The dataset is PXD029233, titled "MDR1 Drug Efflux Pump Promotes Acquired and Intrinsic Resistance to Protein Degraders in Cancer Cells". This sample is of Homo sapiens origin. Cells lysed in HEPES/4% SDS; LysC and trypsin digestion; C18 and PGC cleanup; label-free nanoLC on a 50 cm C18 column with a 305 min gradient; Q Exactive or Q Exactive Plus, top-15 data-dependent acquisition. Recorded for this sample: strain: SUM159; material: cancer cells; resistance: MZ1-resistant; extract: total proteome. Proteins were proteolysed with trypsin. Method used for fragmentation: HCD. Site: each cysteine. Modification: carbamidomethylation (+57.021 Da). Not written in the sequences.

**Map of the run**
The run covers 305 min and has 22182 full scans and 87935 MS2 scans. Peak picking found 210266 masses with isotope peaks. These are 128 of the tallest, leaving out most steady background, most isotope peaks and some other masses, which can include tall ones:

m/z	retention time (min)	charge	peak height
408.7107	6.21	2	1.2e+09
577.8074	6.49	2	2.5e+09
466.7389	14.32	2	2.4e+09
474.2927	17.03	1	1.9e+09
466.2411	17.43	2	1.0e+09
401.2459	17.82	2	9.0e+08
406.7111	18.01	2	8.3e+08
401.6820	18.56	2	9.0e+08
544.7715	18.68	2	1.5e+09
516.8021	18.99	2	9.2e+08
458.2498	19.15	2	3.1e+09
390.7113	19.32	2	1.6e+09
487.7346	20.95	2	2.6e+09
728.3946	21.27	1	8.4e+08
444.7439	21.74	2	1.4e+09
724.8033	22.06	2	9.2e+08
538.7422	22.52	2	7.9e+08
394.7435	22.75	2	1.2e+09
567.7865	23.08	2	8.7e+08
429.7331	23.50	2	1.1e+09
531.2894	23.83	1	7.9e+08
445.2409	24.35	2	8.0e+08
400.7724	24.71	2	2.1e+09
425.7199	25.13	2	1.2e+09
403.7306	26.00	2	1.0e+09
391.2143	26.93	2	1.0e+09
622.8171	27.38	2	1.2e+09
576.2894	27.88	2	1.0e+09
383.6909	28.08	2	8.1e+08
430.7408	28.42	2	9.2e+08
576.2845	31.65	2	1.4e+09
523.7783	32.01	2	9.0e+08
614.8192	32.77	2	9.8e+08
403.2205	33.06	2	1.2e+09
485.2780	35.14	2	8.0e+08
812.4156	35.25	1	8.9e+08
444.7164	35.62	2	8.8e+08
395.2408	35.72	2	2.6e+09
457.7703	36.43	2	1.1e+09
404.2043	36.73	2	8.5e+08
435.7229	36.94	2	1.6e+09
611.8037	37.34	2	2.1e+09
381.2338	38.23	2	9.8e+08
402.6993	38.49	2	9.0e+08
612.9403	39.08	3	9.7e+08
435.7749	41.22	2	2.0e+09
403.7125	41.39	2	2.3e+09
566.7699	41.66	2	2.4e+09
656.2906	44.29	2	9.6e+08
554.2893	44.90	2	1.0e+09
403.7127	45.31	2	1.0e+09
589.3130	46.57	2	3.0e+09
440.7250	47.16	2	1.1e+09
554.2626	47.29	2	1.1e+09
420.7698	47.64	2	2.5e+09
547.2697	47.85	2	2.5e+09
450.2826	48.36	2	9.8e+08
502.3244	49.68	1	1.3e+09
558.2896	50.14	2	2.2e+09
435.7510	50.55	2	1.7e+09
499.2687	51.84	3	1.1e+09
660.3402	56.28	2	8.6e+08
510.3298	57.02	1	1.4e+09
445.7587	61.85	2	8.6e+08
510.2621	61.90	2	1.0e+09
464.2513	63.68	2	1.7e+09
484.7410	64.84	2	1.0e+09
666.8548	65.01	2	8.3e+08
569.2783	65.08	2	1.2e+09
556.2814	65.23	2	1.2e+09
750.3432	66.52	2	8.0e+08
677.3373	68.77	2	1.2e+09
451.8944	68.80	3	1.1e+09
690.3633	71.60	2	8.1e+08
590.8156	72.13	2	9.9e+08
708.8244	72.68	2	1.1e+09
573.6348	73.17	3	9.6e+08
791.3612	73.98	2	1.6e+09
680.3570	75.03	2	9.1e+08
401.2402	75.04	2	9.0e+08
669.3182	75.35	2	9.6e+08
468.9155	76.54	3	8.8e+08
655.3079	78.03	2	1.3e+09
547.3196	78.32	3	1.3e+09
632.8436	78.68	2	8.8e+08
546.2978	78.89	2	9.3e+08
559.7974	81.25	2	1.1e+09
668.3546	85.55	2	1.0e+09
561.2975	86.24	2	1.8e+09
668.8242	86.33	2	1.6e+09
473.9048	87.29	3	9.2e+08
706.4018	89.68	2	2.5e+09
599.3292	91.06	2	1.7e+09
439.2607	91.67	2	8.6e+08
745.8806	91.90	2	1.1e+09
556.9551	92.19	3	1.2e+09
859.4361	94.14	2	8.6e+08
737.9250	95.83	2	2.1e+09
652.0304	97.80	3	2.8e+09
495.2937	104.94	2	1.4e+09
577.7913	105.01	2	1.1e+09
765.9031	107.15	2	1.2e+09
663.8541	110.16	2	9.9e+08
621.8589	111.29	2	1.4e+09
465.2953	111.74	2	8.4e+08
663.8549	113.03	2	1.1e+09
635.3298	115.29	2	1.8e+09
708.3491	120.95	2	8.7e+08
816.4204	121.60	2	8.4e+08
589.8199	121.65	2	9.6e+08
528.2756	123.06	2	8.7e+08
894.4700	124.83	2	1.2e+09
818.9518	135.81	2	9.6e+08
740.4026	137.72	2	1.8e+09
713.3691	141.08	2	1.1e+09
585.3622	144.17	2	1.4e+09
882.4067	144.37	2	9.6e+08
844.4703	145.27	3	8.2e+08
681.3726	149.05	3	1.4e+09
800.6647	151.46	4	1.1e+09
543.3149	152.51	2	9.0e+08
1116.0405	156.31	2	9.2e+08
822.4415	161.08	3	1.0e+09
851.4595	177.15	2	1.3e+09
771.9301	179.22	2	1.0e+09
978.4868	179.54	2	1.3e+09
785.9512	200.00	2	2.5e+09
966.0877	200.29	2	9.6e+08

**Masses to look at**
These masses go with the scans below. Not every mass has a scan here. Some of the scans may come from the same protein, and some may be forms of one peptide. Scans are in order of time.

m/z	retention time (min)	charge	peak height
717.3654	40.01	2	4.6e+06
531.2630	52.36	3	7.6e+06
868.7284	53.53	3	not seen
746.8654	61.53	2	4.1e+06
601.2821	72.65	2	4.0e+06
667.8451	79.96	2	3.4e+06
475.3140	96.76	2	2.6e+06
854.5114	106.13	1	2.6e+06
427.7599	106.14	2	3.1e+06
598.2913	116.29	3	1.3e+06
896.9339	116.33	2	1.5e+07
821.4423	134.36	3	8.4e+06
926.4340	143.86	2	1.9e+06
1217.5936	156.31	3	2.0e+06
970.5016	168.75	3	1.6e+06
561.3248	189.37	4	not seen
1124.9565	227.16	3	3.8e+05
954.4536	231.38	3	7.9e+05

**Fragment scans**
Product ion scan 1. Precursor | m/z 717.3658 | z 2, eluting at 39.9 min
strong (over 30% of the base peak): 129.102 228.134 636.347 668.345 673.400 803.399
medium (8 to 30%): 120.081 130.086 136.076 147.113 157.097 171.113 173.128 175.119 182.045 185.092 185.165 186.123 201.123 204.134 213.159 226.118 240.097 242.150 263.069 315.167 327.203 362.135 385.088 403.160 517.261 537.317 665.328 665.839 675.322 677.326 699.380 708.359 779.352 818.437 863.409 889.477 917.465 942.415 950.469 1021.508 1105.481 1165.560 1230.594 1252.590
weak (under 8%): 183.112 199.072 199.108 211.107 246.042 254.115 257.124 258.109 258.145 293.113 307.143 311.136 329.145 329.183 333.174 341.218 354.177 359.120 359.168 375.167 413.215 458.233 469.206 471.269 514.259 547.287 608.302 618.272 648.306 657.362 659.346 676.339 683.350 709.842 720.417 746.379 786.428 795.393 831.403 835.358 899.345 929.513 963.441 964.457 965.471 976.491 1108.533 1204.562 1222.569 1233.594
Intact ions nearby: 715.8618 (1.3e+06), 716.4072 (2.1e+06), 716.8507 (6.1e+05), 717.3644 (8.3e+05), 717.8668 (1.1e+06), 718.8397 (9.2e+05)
Proposed peptide: ISNRPAFMPSEGK
Confidence in the match: weak
Next best: LSNRPAFMPSEGK [weak]
These differ only by I and L, which have the same mass.
Source protein: Alpha-actinin-4 (ACTN4, O43707) (or a close relative)
Labelled peaks (best match): 147.113 is y1; 204.134 is y2; 333.174 is y3; 517.261 is y5; 648.306 is y6; 1233.594 is y11; 201.123 is b2; 315.167 is b3; 471.269 is b4; 786.428 is b7; 917.465 is b8; 1230.594 is b11; 129.102 is y1-H2O; 130.086 is y1-NH3; 186.123 is y2-H2O; 608.302 is y11-H2O++; 183.112 is b2-H2O; 173.128 is a2; 889.477 is a8; 708.359 is precursor-H2O++; 120.081 is imm. F
Apparently also in the isolation window: TPQQLWYTHEK, 2+, precursor 715.86. Ions: 199.108 is b2; 413.215 is y3; 514.259 is y4; 677.326 is y5; 863.409 is y6; 976.491 is y7

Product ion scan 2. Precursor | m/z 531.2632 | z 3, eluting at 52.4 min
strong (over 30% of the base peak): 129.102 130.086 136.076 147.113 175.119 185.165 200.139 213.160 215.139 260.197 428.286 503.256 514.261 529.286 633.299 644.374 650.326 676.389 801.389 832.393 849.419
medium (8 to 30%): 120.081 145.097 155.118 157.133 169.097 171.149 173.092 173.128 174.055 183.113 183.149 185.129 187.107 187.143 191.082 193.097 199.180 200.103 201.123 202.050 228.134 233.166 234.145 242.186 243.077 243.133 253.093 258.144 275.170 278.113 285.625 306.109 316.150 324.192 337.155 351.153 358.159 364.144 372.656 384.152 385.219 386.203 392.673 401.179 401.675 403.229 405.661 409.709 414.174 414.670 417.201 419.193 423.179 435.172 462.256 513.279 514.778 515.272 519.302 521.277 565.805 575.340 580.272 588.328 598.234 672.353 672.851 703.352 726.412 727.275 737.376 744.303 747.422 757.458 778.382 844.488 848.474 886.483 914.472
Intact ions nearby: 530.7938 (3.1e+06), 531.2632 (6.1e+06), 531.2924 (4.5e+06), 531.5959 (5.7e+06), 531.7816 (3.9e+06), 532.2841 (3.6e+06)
Proposed peptide: [Carbamyl]-HRDYETATLSDIK
Confidence in the match: moderate
Source protein: Alpha-actinin-4 (ACTN4, O43707), if the peptide is right
Labelled peaks: 147.113 is y1; 260.197 is y2; 462.256 is y4; 575.340 is y5; 676.389 is y6; 747.422 is y7; 848.474 is y8; 744.303 is b5; 372.656 is b5++; 423.179 is b6++; 129.102 is y1-H2O; 130.086 is y1-NH3; 242.186 is y2-H2O; 435.172 is b3-NH3; 598.234 is b4-NH3; 727.275 is b5-NH3; 364.144 is b5-NH3++; 414.174 is b6-H2O++; 414.670 is b6-NH3++; 316.150 is internal LSD; 417.201 is internal TLSD; 136.076 is imm. Y

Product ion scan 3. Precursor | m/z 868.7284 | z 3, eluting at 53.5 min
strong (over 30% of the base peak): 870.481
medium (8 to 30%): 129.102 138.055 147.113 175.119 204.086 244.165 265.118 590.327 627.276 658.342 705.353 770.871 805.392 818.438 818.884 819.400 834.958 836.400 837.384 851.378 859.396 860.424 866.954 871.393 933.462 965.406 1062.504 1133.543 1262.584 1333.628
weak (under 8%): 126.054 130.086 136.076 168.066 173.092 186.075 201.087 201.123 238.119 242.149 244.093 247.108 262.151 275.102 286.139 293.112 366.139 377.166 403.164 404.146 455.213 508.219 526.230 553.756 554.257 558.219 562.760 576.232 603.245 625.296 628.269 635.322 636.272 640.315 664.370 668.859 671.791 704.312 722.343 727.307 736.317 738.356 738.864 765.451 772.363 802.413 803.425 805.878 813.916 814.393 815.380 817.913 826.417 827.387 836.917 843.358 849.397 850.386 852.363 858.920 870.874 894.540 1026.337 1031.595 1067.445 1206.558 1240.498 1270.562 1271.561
Proposed peptide: LQQHQSM[Oxidation]PGTM[Oxidation]AEAEDLDGGTLSR
Confidence in the match: very strong
Source protein: Exocyst complex component 1 (EXOC1, Q9NV70)
Labelled peaks: 175.119 is y1; 262.151 is y2; 590.327 is y6; 705.353 is y7; 818.438 is y8; 933.462 is y9; 1062.504 is y10; 1133.543 is y11; 1262.584 is y12; 1333.628 is y13; 242.149 is b2; 635.322 is b5; 562.760 is b10++; 1271.561 is b11; 636.272 is b11++; 671.791 is b12++; 736.317 is b13++; 859.396 is y17-H2O++; 805.392 is b7-CH4SO; 851.378 is b7-H2O; 852.363 is b7-NH3; 553.756 is b10-H2O++; 627.276 is b11-H2O++; 727.307 is b13-H2O++; 286.139 is internal LDG; 403.164 is internal M[Oxidation]PGT; 603.245 is internal PGTM[Oxidation]AE; 554.257 is b10-H2O++ isotope

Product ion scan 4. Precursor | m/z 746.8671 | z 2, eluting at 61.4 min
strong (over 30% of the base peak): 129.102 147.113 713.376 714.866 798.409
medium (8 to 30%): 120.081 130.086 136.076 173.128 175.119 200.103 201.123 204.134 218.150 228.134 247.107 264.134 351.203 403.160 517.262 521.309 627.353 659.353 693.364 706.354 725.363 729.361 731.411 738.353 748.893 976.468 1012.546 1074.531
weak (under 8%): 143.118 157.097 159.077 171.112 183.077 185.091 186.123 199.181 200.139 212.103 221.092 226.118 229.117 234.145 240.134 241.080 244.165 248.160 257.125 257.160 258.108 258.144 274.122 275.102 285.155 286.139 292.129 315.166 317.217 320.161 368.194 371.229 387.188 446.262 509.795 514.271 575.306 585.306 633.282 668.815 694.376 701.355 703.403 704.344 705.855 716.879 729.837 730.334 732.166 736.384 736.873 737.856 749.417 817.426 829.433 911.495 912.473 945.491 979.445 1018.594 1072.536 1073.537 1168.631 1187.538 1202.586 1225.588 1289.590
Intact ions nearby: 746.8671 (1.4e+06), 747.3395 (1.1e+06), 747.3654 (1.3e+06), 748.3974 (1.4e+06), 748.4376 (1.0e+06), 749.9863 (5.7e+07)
Proposed peptide: [Carbamyl]-LSNRPAFM[Oxidation]PSEGK
Confidence in the match: moderate
Next best: [Carbamyl]-ISNRPAFM[Oxidation]PSEGK [very weak]
These differ only by I and L, which have the same mass.
Source protein: Alpha-actinin-4 (ACTN4, O43707) (or a close relative)
Labelled peaks (best match): 147.113 is y1; 204.134 is y2; 517.262 is y5; 979.445 is y9; 668.815 is y12++; 157.097 is b1; 514.271 is b4; 829.433 is b7; 976.468 is b8; 1289.590 is b11; 130.086 is y1-NH3; 186.123 is y2-H2O; 315.166 is y3-H2O; 226.118 is b2-H2O; 912.473 is b8-CH4SO; 1225.588 is b11-CH4SO; 129.102 is a1; 714.866 is precursor-CH4SO++; 737.856 is precursor-H2O++; 738.353 is precursor-NH3++; 120.081 is imm. F

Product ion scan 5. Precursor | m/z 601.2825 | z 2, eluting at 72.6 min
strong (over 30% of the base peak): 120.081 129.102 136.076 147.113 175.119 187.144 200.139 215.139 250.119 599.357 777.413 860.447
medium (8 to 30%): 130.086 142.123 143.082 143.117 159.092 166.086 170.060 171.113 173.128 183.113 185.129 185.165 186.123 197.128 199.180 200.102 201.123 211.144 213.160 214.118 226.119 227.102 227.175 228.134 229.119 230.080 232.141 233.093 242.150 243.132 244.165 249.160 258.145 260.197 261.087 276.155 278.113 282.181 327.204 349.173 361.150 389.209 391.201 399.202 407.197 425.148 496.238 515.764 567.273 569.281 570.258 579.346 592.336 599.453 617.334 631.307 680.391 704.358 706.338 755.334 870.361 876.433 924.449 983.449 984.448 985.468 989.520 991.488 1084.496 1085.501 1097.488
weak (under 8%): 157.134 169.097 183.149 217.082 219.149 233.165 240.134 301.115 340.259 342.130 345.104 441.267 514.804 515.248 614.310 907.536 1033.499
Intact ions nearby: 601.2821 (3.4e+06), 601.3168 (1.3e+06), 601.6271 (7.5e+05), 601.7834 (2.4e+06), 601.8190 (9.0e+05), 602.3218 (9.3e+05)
Proposed peptide: NYM[Oxidation]PLAFSDK
Confidence in the match: very strong
Source protein: Dynactin subunit 4 (DCTN4, Q9UJW0)
Labelled peaks: 147.113 is y1; 349.173 is y3; 496.238 is y4; 567.273 is y5; 777.413 is y7; 389.209 is y7++; 924.449 is y8; 278.113 is b2; 425.148 is b3; 129.102 is y1-H2O; 130.086 is y1-NH3; 860.447 is y8-CH4SO; 261.087 is b2-NH3; 361.150 is b3-CH4SO; 250.119 is a2; 569.281 is precursor-CH4SO++; 282.181 is internal PLA; 631.307 is internal PLAFSD; 120.081 is imm. F; 136.076 is imm. Y

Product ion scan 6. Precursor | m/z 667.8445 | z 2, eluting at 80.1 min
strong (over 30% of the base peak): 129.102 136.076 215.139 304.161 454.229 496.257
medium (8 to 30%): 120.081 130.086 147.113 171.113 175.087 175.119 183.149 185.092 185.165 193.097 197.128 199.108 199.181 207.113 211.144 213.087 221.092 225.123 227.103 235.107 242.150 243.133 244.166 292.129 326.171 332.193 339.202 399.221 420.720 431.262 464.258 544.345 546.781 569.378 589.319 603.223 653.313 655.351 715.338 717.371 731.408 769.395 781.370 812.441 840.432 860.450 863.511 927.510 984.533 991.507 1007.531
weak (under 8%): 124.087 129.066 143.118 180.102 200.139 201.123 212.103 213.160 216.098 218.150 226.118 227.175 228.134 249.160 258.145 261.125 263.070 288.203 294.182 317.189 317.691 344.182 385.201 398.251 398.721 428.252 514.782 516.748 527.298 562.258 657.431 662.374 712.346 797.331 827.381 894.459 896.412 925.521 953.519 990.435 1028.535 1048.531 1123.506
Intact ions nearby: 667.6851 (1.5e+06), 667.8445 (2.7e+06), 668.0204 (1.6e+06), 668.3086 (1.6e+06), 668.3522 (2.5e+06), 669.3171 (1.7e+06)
Proposed peptide: ELTPLQAM[Oxidation]M[Oxidation]LR
Confidence in the match: very strong
Source protein: WW domain-binding protein 11 (WBP11, Q9Y2W2)
Labelled peaks: 175.119 is y1; 288.203 is y2; 653.313 is y5; 781.370 is y6; 894.459 is y7; 991.507 is y8; 496.257 is y8++; 546.781 is y9++; 243.133 is b2; 344.182 is b3; 717.371 is y6-CH4SO; 927.510 is y8-CH4SO; 464.258 is y8-CH4SO++; 514.782 is y9-CH4SO++; 225.123 is b2-H2O; 326.171 is b3-H2O; 215.139 is a2

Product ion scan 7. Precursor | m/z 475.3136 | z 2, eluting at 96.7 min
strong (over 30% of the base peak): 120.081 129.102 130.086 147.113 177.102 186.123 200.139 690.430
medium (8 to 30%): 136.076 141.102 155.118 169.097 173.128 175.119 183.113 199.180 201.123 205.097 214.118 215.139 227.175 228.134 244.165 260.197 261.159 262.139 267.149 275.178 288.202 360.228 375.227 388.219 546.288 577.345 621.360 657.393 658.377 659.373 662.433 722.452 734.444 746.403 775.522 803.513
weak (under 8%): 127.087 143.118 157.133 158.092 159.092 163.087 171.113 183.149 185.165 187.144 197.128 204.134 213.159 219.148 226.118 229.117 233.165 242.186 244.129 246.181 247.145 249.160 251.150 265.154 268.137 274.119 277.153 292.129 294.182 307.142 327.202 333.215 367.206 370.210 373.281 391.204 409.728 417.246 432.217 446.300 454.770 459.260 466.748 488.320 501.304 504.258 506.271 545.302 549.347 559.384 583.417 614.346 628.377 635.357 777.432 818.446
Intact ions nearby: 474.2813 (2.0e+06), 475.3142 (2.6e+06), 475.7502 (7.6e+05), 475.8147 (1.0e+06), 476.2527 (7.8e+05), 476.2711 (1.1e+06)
Proposed peptide: [Gln->pyro-Glu]-QRVPILLK
Confidence in the match: very strong
Source protein: Eukaryotic translation initiation factor 4 gamma 3 (EIF4G3, O43432)
Labelled peaks: 147.113 is y1; 260.197 is y2; 373.281 is y3; 583.417 is y5; 268.137 is b2; 367.206 is b3; 577.345 is b5; 690.430 is b6; 803.513 is b7; 129.102 is y1-H2O; 130.086 is y1-NH3; 242.186 is y2-H2O; 549.347 is a5; 662.433 is a6; 775.522 is a7

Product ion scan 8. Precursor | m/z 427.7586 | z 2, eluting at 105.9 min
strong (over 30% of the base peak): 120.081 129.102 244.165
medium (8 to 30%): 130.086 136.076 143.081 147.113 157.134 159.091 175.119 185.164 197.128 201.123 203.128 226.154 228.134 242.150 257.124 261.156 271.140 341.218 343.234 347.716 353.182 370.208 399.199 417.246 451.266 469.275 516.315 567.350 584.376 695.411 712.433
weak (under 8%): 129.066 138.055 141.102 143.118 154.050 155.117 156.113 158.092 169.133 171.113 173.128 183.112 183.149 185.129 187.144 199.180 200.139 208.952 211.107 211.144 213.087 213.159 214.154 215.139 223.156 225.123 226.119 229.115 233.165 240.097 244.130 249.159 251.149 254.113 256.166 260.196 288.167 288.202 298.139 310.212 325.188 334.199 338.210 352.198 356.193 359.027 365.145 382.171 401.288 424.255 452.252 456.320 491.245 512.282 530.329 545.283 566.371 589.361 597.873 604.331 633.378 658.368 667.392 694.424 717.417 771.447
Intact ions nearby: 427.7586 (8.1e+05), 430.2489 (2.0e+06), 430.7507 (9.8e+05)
Proposed peptide: [Carbamyl]-VQQLVPK
Confidence in the match: strong
Source protein: Alpha-actinin-4 (ACTN4, O43707)
Labelled peaks: 147.113 is y1; 244.165 is y2; 343.234 is y3; 456.320 is y4; 584.376 is y5; 712.433 is y6; 143.081 is b1; 271.140 is b2; 399.199 is b3; 512.282 is b4; 129.102 is y1-H2O; 130.086 is y1-NH3; 226.154 is y2-H2O; 567.350 is y5-NH3; 695.411 is y6-NH3; 254.113 is b2-NH3; 382.171 is b3-NH3; 310.212 is internal LVP; 341.218 is internal QLV; 370.208 is internal QQL; 469.275 is internal QQLV

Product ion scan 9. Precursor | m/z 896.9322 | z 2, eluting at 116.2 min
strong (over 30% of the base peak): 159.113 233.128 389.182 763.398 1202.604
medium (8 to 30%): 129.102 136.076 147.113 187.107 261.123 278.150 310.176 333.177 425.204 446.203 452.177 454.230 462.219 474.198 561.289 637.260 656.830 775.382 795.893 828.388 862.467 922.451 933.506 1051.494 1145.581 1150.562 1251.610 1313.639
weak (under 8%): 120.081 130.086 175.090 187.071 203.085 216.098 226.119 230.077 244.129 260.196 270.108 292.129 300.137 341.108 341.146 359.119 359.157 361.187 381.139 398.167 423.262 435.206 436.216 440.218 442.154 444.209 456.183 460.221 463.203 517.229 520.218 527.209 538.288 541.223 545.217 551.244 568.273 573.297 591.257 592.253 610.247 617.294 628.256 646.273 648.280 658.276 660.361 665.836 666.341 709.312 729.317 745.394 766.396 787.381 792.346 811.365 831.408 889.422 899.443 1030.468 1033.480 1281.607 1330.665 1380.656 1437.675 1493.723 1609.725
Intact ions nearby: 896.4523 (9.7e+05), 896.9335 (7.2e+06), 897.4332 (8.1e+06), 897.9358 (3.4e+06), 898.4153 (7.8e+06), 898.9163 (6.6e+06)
Proposed peptide: MAPYQGPDAVPGALDYK
Confidence in the match: very strong
Source protein: Alpha-actinin-4 (ACTN4, O43707)
Labelled peaks: 147.113 is y1; 310.176 is y2; 425.204 is y3; 538.288 is y4; 666.341 is y6; 763.398 is y7; 862.467 is y8; 933.506 is y9; 1145.581 is y11; 573.297 is y11++; 1202.604 is y12; 1330.665 is y13; 665.836 is y13++; 1493.723 is y14; 795.893 is y15++; 831.408 is y16++; 203.085 is b2; 300.137 is b3; 463.203 is b4; 591.257 is b5; 648.280 is b6; 1030.468 is b10; 129.102 is y1-H2O; 130.086 is y1-NH3; 745.394 is y7-H2O; 1313.639 is y13-NH3; 656.830 is y13-H2O++; 787.381 is y15-NH3++; 175.090 is a2; 435.206 is a4; 226.119 is internal PGA; 270.108 is internal GPD; 341.146 is internal GPDA; 389.182 is internal PYQ; 398.167 is internal QGPD; 446.203 is internal PYQG; 454.230 is internal PGALD; 460.221 is internal APYQ; 617.294 is internal PGALDY; 136.076 is imm. Y

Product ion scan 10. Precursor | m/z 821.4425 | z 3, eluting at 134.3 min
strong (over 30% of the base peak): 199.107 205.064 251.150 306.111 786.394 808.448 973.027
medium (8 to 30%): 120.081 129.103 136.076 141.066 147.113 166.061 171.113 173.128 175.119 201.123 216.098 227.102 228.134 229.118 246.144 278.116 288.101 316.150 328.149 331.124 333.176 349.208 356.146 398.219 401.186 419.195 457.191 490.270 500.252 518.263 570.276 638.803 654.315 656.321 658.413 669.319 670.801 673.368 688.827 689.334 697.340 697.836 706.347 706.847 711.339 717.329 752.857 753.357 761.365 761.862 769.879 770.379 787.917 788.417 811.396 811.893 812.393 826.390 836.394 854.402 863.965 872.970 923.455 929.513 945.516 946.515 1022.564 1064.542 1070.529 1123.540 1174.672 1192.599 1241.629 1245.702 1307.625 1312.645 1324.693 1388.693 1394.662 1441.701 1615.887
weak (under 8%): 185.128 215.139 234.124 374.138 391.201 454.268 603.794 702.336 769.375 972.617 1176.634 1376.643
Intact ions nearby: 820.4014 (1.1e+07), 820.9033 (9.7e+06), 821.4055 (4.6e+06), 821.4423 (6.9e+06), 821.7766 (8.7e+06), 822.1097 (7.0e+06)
Proposed peptide: M[Oxidation]GTLVSLEPSSVASDVSKPVLTTK
Confidence in the match: very strong
Source protein: Proteasome assembly chaperone 3 (PSMG3, Q9BT73)
Labelled peaks: 147.113 is y1; 349.208 is y3; 658.413 is y6; 972.617 is y9; 1174.672 is y11; 1245.702 is y12; 1615.887 is y16; 808.448 is y16++; 872.970 is y17++; 929.513 is y18++; 973.027 is y19++; 1022.564 is y20++; 205.064 is b2; 306.111 is b3; 419.195 is b4; 518.263 is b5; 129.103 is y1-H2O; 863.965 is y17-H2O++; 141.066 is b2-CH4SO; 288.101 is b3-H2O; 401.186 is b4-H2O; 454.268 is b5-CH4SO; 500.252 is b5-H2O; 278.116 is a3; 391.201 is a4; 490.270 is a5

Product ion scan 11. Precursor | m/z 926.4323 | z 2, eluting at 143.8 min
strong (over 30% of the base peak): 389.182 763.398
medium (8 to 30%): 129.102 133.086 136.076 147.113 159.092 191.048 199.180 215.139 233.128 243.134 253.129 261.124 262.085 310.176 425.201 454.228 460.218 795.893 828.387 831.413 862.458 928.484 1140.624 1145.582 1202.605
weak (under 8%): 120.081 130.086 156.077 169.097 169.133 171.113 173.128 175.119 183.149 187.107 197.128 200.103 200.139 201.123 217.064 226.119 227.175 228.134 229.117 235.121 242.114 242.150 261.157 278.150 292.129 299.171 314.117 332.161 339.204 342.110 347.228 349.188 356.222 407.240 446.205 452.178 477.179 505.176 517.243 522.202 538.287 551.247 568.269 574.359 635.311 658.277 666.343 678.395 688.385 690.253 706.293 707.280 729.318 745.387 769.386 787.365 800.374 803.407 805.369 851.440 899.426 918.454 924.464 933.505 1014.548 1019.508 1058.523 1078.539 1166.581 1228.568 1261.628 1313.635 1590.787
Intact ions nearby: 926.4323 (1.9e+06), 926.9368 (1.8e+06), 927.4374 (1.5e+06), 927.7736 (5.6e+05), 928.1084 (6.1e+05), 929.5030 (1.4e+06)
Compared with scan 9, this peptide measures about 59.00 Da heavier. Recurring here: that scan's y4, y6, y7, y9, y11, y12, y15++ and y16++. Moved by the same mass: scan 9's b2 to 262.085, b4 to 522.202, b6 to 707.280.
Proposed peptide: [Carbamyl]-M[Oxidation]APYQGPDAVPGALDYK
Confidence in the match: strong
Source protein: Alpha-actinin-4 (ACTN4, O43707)
Labelled peaks: 147.113 is y1; 310.176 is y2; 425.201 is y3; 538.287 is y4; 666.343 is y6; 763.398 is y7; 933.505 is y9; 1145.582 is y11; 1202.605 is y12; 1590.787 is y15; 795.893 is y15++; 831.413 is y16++; 191.048 is b1; 262.085 is b2; 522.202 is b4; 707.280 is b6; 129.102 is y1-H2O; 130.086 is y1-NH3; 745.387 is y7-H2O; 1313.635 is y13-NH3; 690.253 is b6-NH3; 226.119 is internal PGA; 242.150 is internal GAL; 332.161 is internal APY; 339.204 is internal PGAL; 389.182 is internal PYQ; 446.205 is internal PYQG; 454.228 is internal PGALD; 460.218 is internal APYQ; 136.076 is imm. Y

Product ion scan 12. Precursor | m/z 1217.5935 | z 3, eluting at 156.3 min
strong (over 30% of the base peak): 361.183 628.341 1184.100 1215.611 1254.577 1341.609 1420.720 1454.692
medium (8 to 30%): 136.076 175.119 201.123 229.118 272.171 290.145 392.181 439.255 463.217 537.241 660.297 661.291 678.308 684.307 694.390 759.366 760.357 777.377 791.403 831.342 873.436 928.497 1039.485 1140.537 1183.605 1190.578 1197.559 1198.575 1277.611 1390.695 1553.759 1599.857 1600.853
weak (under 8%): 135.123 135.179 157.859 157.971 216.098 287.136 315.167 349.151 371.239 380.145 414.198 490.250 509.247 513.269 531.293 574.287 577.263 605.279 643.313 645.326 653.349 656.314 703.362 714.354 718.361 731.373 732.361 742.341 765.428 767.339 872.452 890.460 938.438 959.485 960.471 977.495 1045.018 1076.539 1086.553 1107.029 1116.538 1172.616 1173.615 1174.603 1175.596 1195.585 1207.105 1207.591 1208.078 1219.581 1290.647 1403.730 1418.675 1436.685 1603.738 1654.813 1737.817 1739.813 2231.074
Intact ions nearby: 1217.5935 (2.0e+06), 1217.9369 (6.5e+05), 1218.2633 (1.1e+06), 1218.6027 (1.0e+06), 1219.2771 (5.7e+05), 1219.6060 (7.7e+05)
Proposed peptide: no confident match

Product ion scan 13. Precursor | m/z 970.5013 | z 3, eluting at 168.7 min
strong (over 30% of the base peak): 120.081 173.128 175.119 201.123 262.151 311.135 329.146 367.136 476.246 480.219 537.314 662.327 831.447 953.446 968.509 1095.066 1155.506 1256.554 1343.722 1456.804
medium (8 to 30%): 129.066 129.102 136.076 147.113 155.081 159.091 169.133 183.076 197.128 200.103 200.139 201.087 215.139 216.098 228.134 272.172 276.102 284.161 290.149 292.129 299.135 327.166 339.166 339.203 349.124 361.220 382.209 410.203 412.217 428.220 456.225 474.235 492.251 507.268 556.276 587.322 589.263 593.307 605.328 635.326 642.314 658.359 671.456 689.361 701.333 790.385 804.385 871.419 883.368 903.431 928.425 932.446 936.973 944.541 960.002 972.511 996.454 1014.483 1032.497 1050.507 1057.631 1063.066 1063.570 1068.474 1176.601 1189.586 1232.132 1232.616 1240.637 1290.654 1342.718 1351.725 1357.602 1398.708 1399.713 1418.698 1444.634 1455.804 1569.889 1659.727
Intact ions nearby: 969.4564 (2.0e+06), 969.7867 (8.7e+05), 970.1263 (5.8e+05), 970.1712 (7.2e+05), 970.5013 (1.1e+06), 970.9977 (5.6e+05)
Proposed peptide: EAQVQYPLQTFAIGM[Oxidation]EDSPDLLAARK as its M+2 isotope
Confidence in the match: strong
Source protein: Asparagine synthetase [glutamine-hydrolyzing] (ASNS, P08243)
Labelled peaks: 147.113 is y1; 671.456 is y6; 1418.698 is y13; 1095.066 is y20++; 1176.601 is y21++; 1240.637 is y22++; 201.087 is b2; 329.146 is b3; 428.220 is b4; 556.276 is b5; 129.102 is y1-H2O; 1063.066 is y20-CH4SO++; 183.076 is b2-H2O; 311.135 is b3-H2O; 410.203 is b4-H2O; 701.333 is b6-H2O; 120.081 is imm. F; 136.076 is imm. Y; 1063.570 is y20-CH4SO++ isotope

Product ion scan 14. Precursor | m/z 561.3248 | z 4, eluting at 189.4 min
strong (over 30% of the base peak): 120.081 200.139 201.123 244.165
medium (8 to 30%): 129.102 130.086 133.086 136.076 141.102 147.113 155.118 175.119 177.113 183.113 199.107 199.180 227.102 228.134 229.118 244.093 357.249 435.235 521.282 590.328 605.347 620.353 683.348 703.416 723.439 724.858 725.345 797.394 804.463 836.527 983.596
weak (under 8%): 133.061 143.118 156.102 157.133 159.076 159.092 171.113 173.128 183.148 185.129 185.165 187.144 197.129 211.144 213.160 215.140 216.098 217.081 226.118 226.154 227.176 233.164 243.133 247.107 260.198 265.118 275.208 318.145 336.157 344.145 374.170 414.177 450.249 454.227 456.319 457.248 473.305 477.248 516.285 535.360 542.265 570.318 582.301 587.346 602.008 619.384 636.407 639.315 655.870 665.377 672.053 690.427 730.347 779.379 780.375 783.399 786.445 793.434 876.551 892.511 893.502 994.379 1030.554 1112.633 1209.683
Proposed peptide: NLPLHELITPEFISTFIKK as its M+2 isotope
Confidence in the match: strong
Next best: N[Deamidated]LPLHELITPEFISTFIKK as its M+1 isotope [very weak]
Deamidation and a 13C precursor both add about 1 Da.
Source protein: Ribonuclease P protein subunit p40 (RPP40, O75818)
Labelled peaks (best match): 147.113 is y1; 275.208 is y2; 535.360 is y4; 636.407 is y5; 723.439 is y6; 836.527 is y7; 983.596 is y8; 1112.633 is y9; 1209.683 is y10; 605.347 is y10++; 655.870 is y11++; 228.134 is b2; 129.102 is y1-H2O; 130.086 is y1-NH3; 619.384 is y5-NH3; 200.139 is a2; 318.145 is internal STF-H2O; 336.157 is internal STF; 374.170 is internal PEF; 477.248 is internal PLHE; 590.328 is internal PLHEL; 703.416 is internal PLHELI; 120.081 is imm. F

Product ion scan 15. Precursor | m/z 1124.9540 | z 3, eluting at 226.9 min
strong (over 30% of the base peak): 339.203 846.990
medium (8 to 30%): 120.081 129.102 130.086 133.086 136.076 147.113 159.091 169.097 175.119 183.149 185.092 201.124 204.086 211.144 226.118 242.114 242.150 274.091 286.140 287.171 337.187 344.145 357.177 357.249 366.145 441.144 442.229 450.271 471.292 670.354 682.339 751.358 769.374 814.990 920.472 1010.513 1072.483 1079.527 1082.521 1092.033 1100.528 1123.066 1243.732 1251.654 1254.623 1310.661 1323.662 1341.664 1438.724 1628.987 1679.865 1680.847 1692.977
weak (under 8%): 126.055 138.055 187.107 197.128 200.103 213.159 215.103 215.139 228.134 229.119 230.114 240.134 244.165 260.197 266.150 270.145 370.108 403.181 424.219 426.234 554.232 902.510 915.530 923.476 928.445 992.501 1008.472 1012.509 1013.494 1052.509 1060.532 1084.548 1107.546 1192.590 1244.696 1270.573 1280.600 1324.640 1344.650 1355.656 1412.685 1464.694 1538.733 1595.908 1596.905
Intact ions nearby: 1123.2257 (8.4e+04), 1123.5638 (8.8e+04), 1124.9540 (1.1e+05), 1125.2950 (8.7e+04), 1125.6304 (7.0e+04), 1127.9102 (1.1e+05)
Proposed peptide: LQPPSGTELSPFSPIQPPAAITQVM[Oxidation]LLANPLK as its M+1 isotope
Confidence in the match: strong
Source protein: ADP-ribosylation factor-binding protein GGA3 (GGA3, Q9NZ52)
Labelled peaks: 147.113 is y1; 260.197 is y2; 357.249 is y3; 471.292 is y4; 915.530 is y8; 1595.908 is y15; 1692.977 is y16; 846.990 is y16++; 242.150 is b2; 339.203 is b3; 923.476 is b9; 1010.513 is b10; 1254.623 is b12; 1341.664 is b13; 1438.724 is b14; 1679.865 is b16; 129.102 is y1-H2O; 130.086 is y1-NH3; 814.990 is y16-CH4SO++; 902.510 is y17-NH3++; 992.501 is b10-H2O; 1323.662 is b13-H2O; 1324.640 is b13-NH3; 240.134 is internal PAA; 242.114 is internal PSG; 266.150 is internal PPA; 337.187 is internal PPAA; 426.234 is internal SPIQ; 450.271 is internal PPAAI; 670.354 is internal PFSPIQ; 120.081 is imm. F; 1596.905 is y15 isotope

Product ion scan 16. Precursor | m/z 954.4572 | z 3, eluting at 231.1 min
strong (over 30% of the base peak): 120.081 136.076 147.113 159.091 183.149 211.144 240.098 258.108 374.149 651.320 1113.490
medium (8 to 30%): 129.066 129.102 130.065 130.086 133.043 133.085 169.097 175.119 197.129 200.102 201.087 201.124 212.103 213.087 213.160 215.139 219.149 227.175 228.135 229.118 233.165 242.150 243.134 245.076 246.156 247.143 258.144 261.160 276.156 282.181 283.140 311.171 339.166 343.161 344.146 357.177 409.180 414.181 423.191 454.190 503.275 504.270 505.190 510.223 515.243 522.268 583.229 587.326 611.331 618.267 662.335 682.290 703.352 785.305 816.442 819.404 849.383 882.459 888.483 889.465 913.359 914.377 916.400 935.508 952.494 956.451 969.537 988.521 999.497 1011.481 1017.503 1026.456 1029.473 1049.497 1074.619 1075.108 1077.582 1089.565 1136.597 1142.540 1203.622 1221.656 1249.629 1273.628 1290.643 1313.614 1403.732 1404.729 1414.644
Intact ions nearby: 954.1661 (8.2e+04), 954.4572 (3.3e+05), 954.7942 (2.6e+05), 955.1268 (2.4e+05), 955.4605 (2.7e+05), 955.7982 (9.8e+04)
Proposed peptide: EQVDEVTDLLASFTSLSLQM[Oxidation]QSM[Oxidation]EK
Confidence in the match: very strong
Source protein: Ankyrin repeat domain-containing protein 54 (ANKRD54, Q6NXT1)
Labelled peaks: 147.113 is y1; 276.156 is y2; 423.191 is y3; 212.103 is y3++; 510.223 is y4; 785.305 is y6; 913.359 is y7; 1026.456 is y8; 1113.490 is y9; 1313.614 is y11; 1414.644 is y12; 258.108 is b2; 357.177 is b3; 916.400 is b8; 1029.473 is b9; 1142.540 is b10; 129.102 is y1-H2O; 130.086 is y1-NH3; 258.144 is y2-H2O; 1049.497 is y9-CH4SO; 240.098 is b2-H2O; 339.166 is b3-H2O; 454.190 is b4-H2O; 583.229 is b5-H2O; 1011.481 is b9-H2O; 343.161 is internal QVD; 344.146 is internal VDE; 120.081 is imm. F

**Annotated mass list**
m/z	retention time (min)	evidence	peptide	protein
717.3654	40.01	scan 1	ISNRPAFMPSEGK (I or L uncertain)	ACTN4 (or a close relative)
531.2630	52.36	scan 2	[Carbamyl]-HRDYETATLSDIK (uncertain)	ACTN4, if the peptide is right
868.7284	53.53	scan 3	LQQHQSM[Oxidation]PGTM[Oxidation]AEAEDLDGGTLSR	EXOC1
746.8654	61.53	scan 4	[Carbamyl]-LSNRPAFM[Oxidation]PSEGK (I or L uncertain)	ACTN4 (or a close relative)
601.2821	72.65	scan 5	NYM[Oxidation]PLAFSDK	DCTN4
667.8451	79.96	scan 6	ELTPLQAM[Oxidation]M[Oxidation]LR	WBP11
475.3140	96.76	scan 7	[Gln->pyro-Glu]-QRVPILLK	EIF4G3
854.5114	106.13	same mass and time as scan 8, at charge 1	[Carbamyl]-VQQLVPK	ACTN4
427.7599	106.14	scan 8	[Carbamyl]-VQQLVPK	ACTN4
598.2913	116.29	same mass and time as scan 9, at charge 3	MAPYQGPDAVPGALDYK	ACTN4
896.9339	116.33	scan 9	MAPYQGPDAVPGALDYK	ACTN4
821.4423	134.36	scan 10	M[Oxidation]GTLVSLEPSSVASDVSKPVLTTK	PSMG3
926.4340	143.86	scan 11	[Carbamyl]-M[Oxidation]APYQGPDAVPGALDYK	ACTN4
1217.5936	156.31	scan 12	unlabelled	-
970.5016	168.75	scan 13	EAQVQYPLQTFAIGM[Oxidation]EDSPDLLAARK as its M+2 isotope	ASNS
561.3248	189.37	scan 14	NLPLHELITPEFISTFIKK as its M+2 isotope	RPP40
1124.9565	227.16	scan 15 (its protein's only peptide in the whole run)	LQPPSGTELSPFSPIQPPAAITQVM[Oxidation]LLANPLK as its M+1 isotope	GGA3 (rests on one peptide)
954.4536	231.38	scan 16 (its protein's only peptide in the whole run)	EQVDEVTDLLASFTSLSLQM[Oxidation]QSM[Oxidation]EK	ANKRD54 (rests on one peptide)

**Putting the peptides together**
- Scans 1, 4, 8, 9 and 11: 4 peptides of Alpha-actinin-4 (ACTN4, O43707). These scans cover residues 366-378, 626-632 and 883-899 of its 911 residues. 2 of the peptides could also come from a close relative. Scan 2 may belong here too.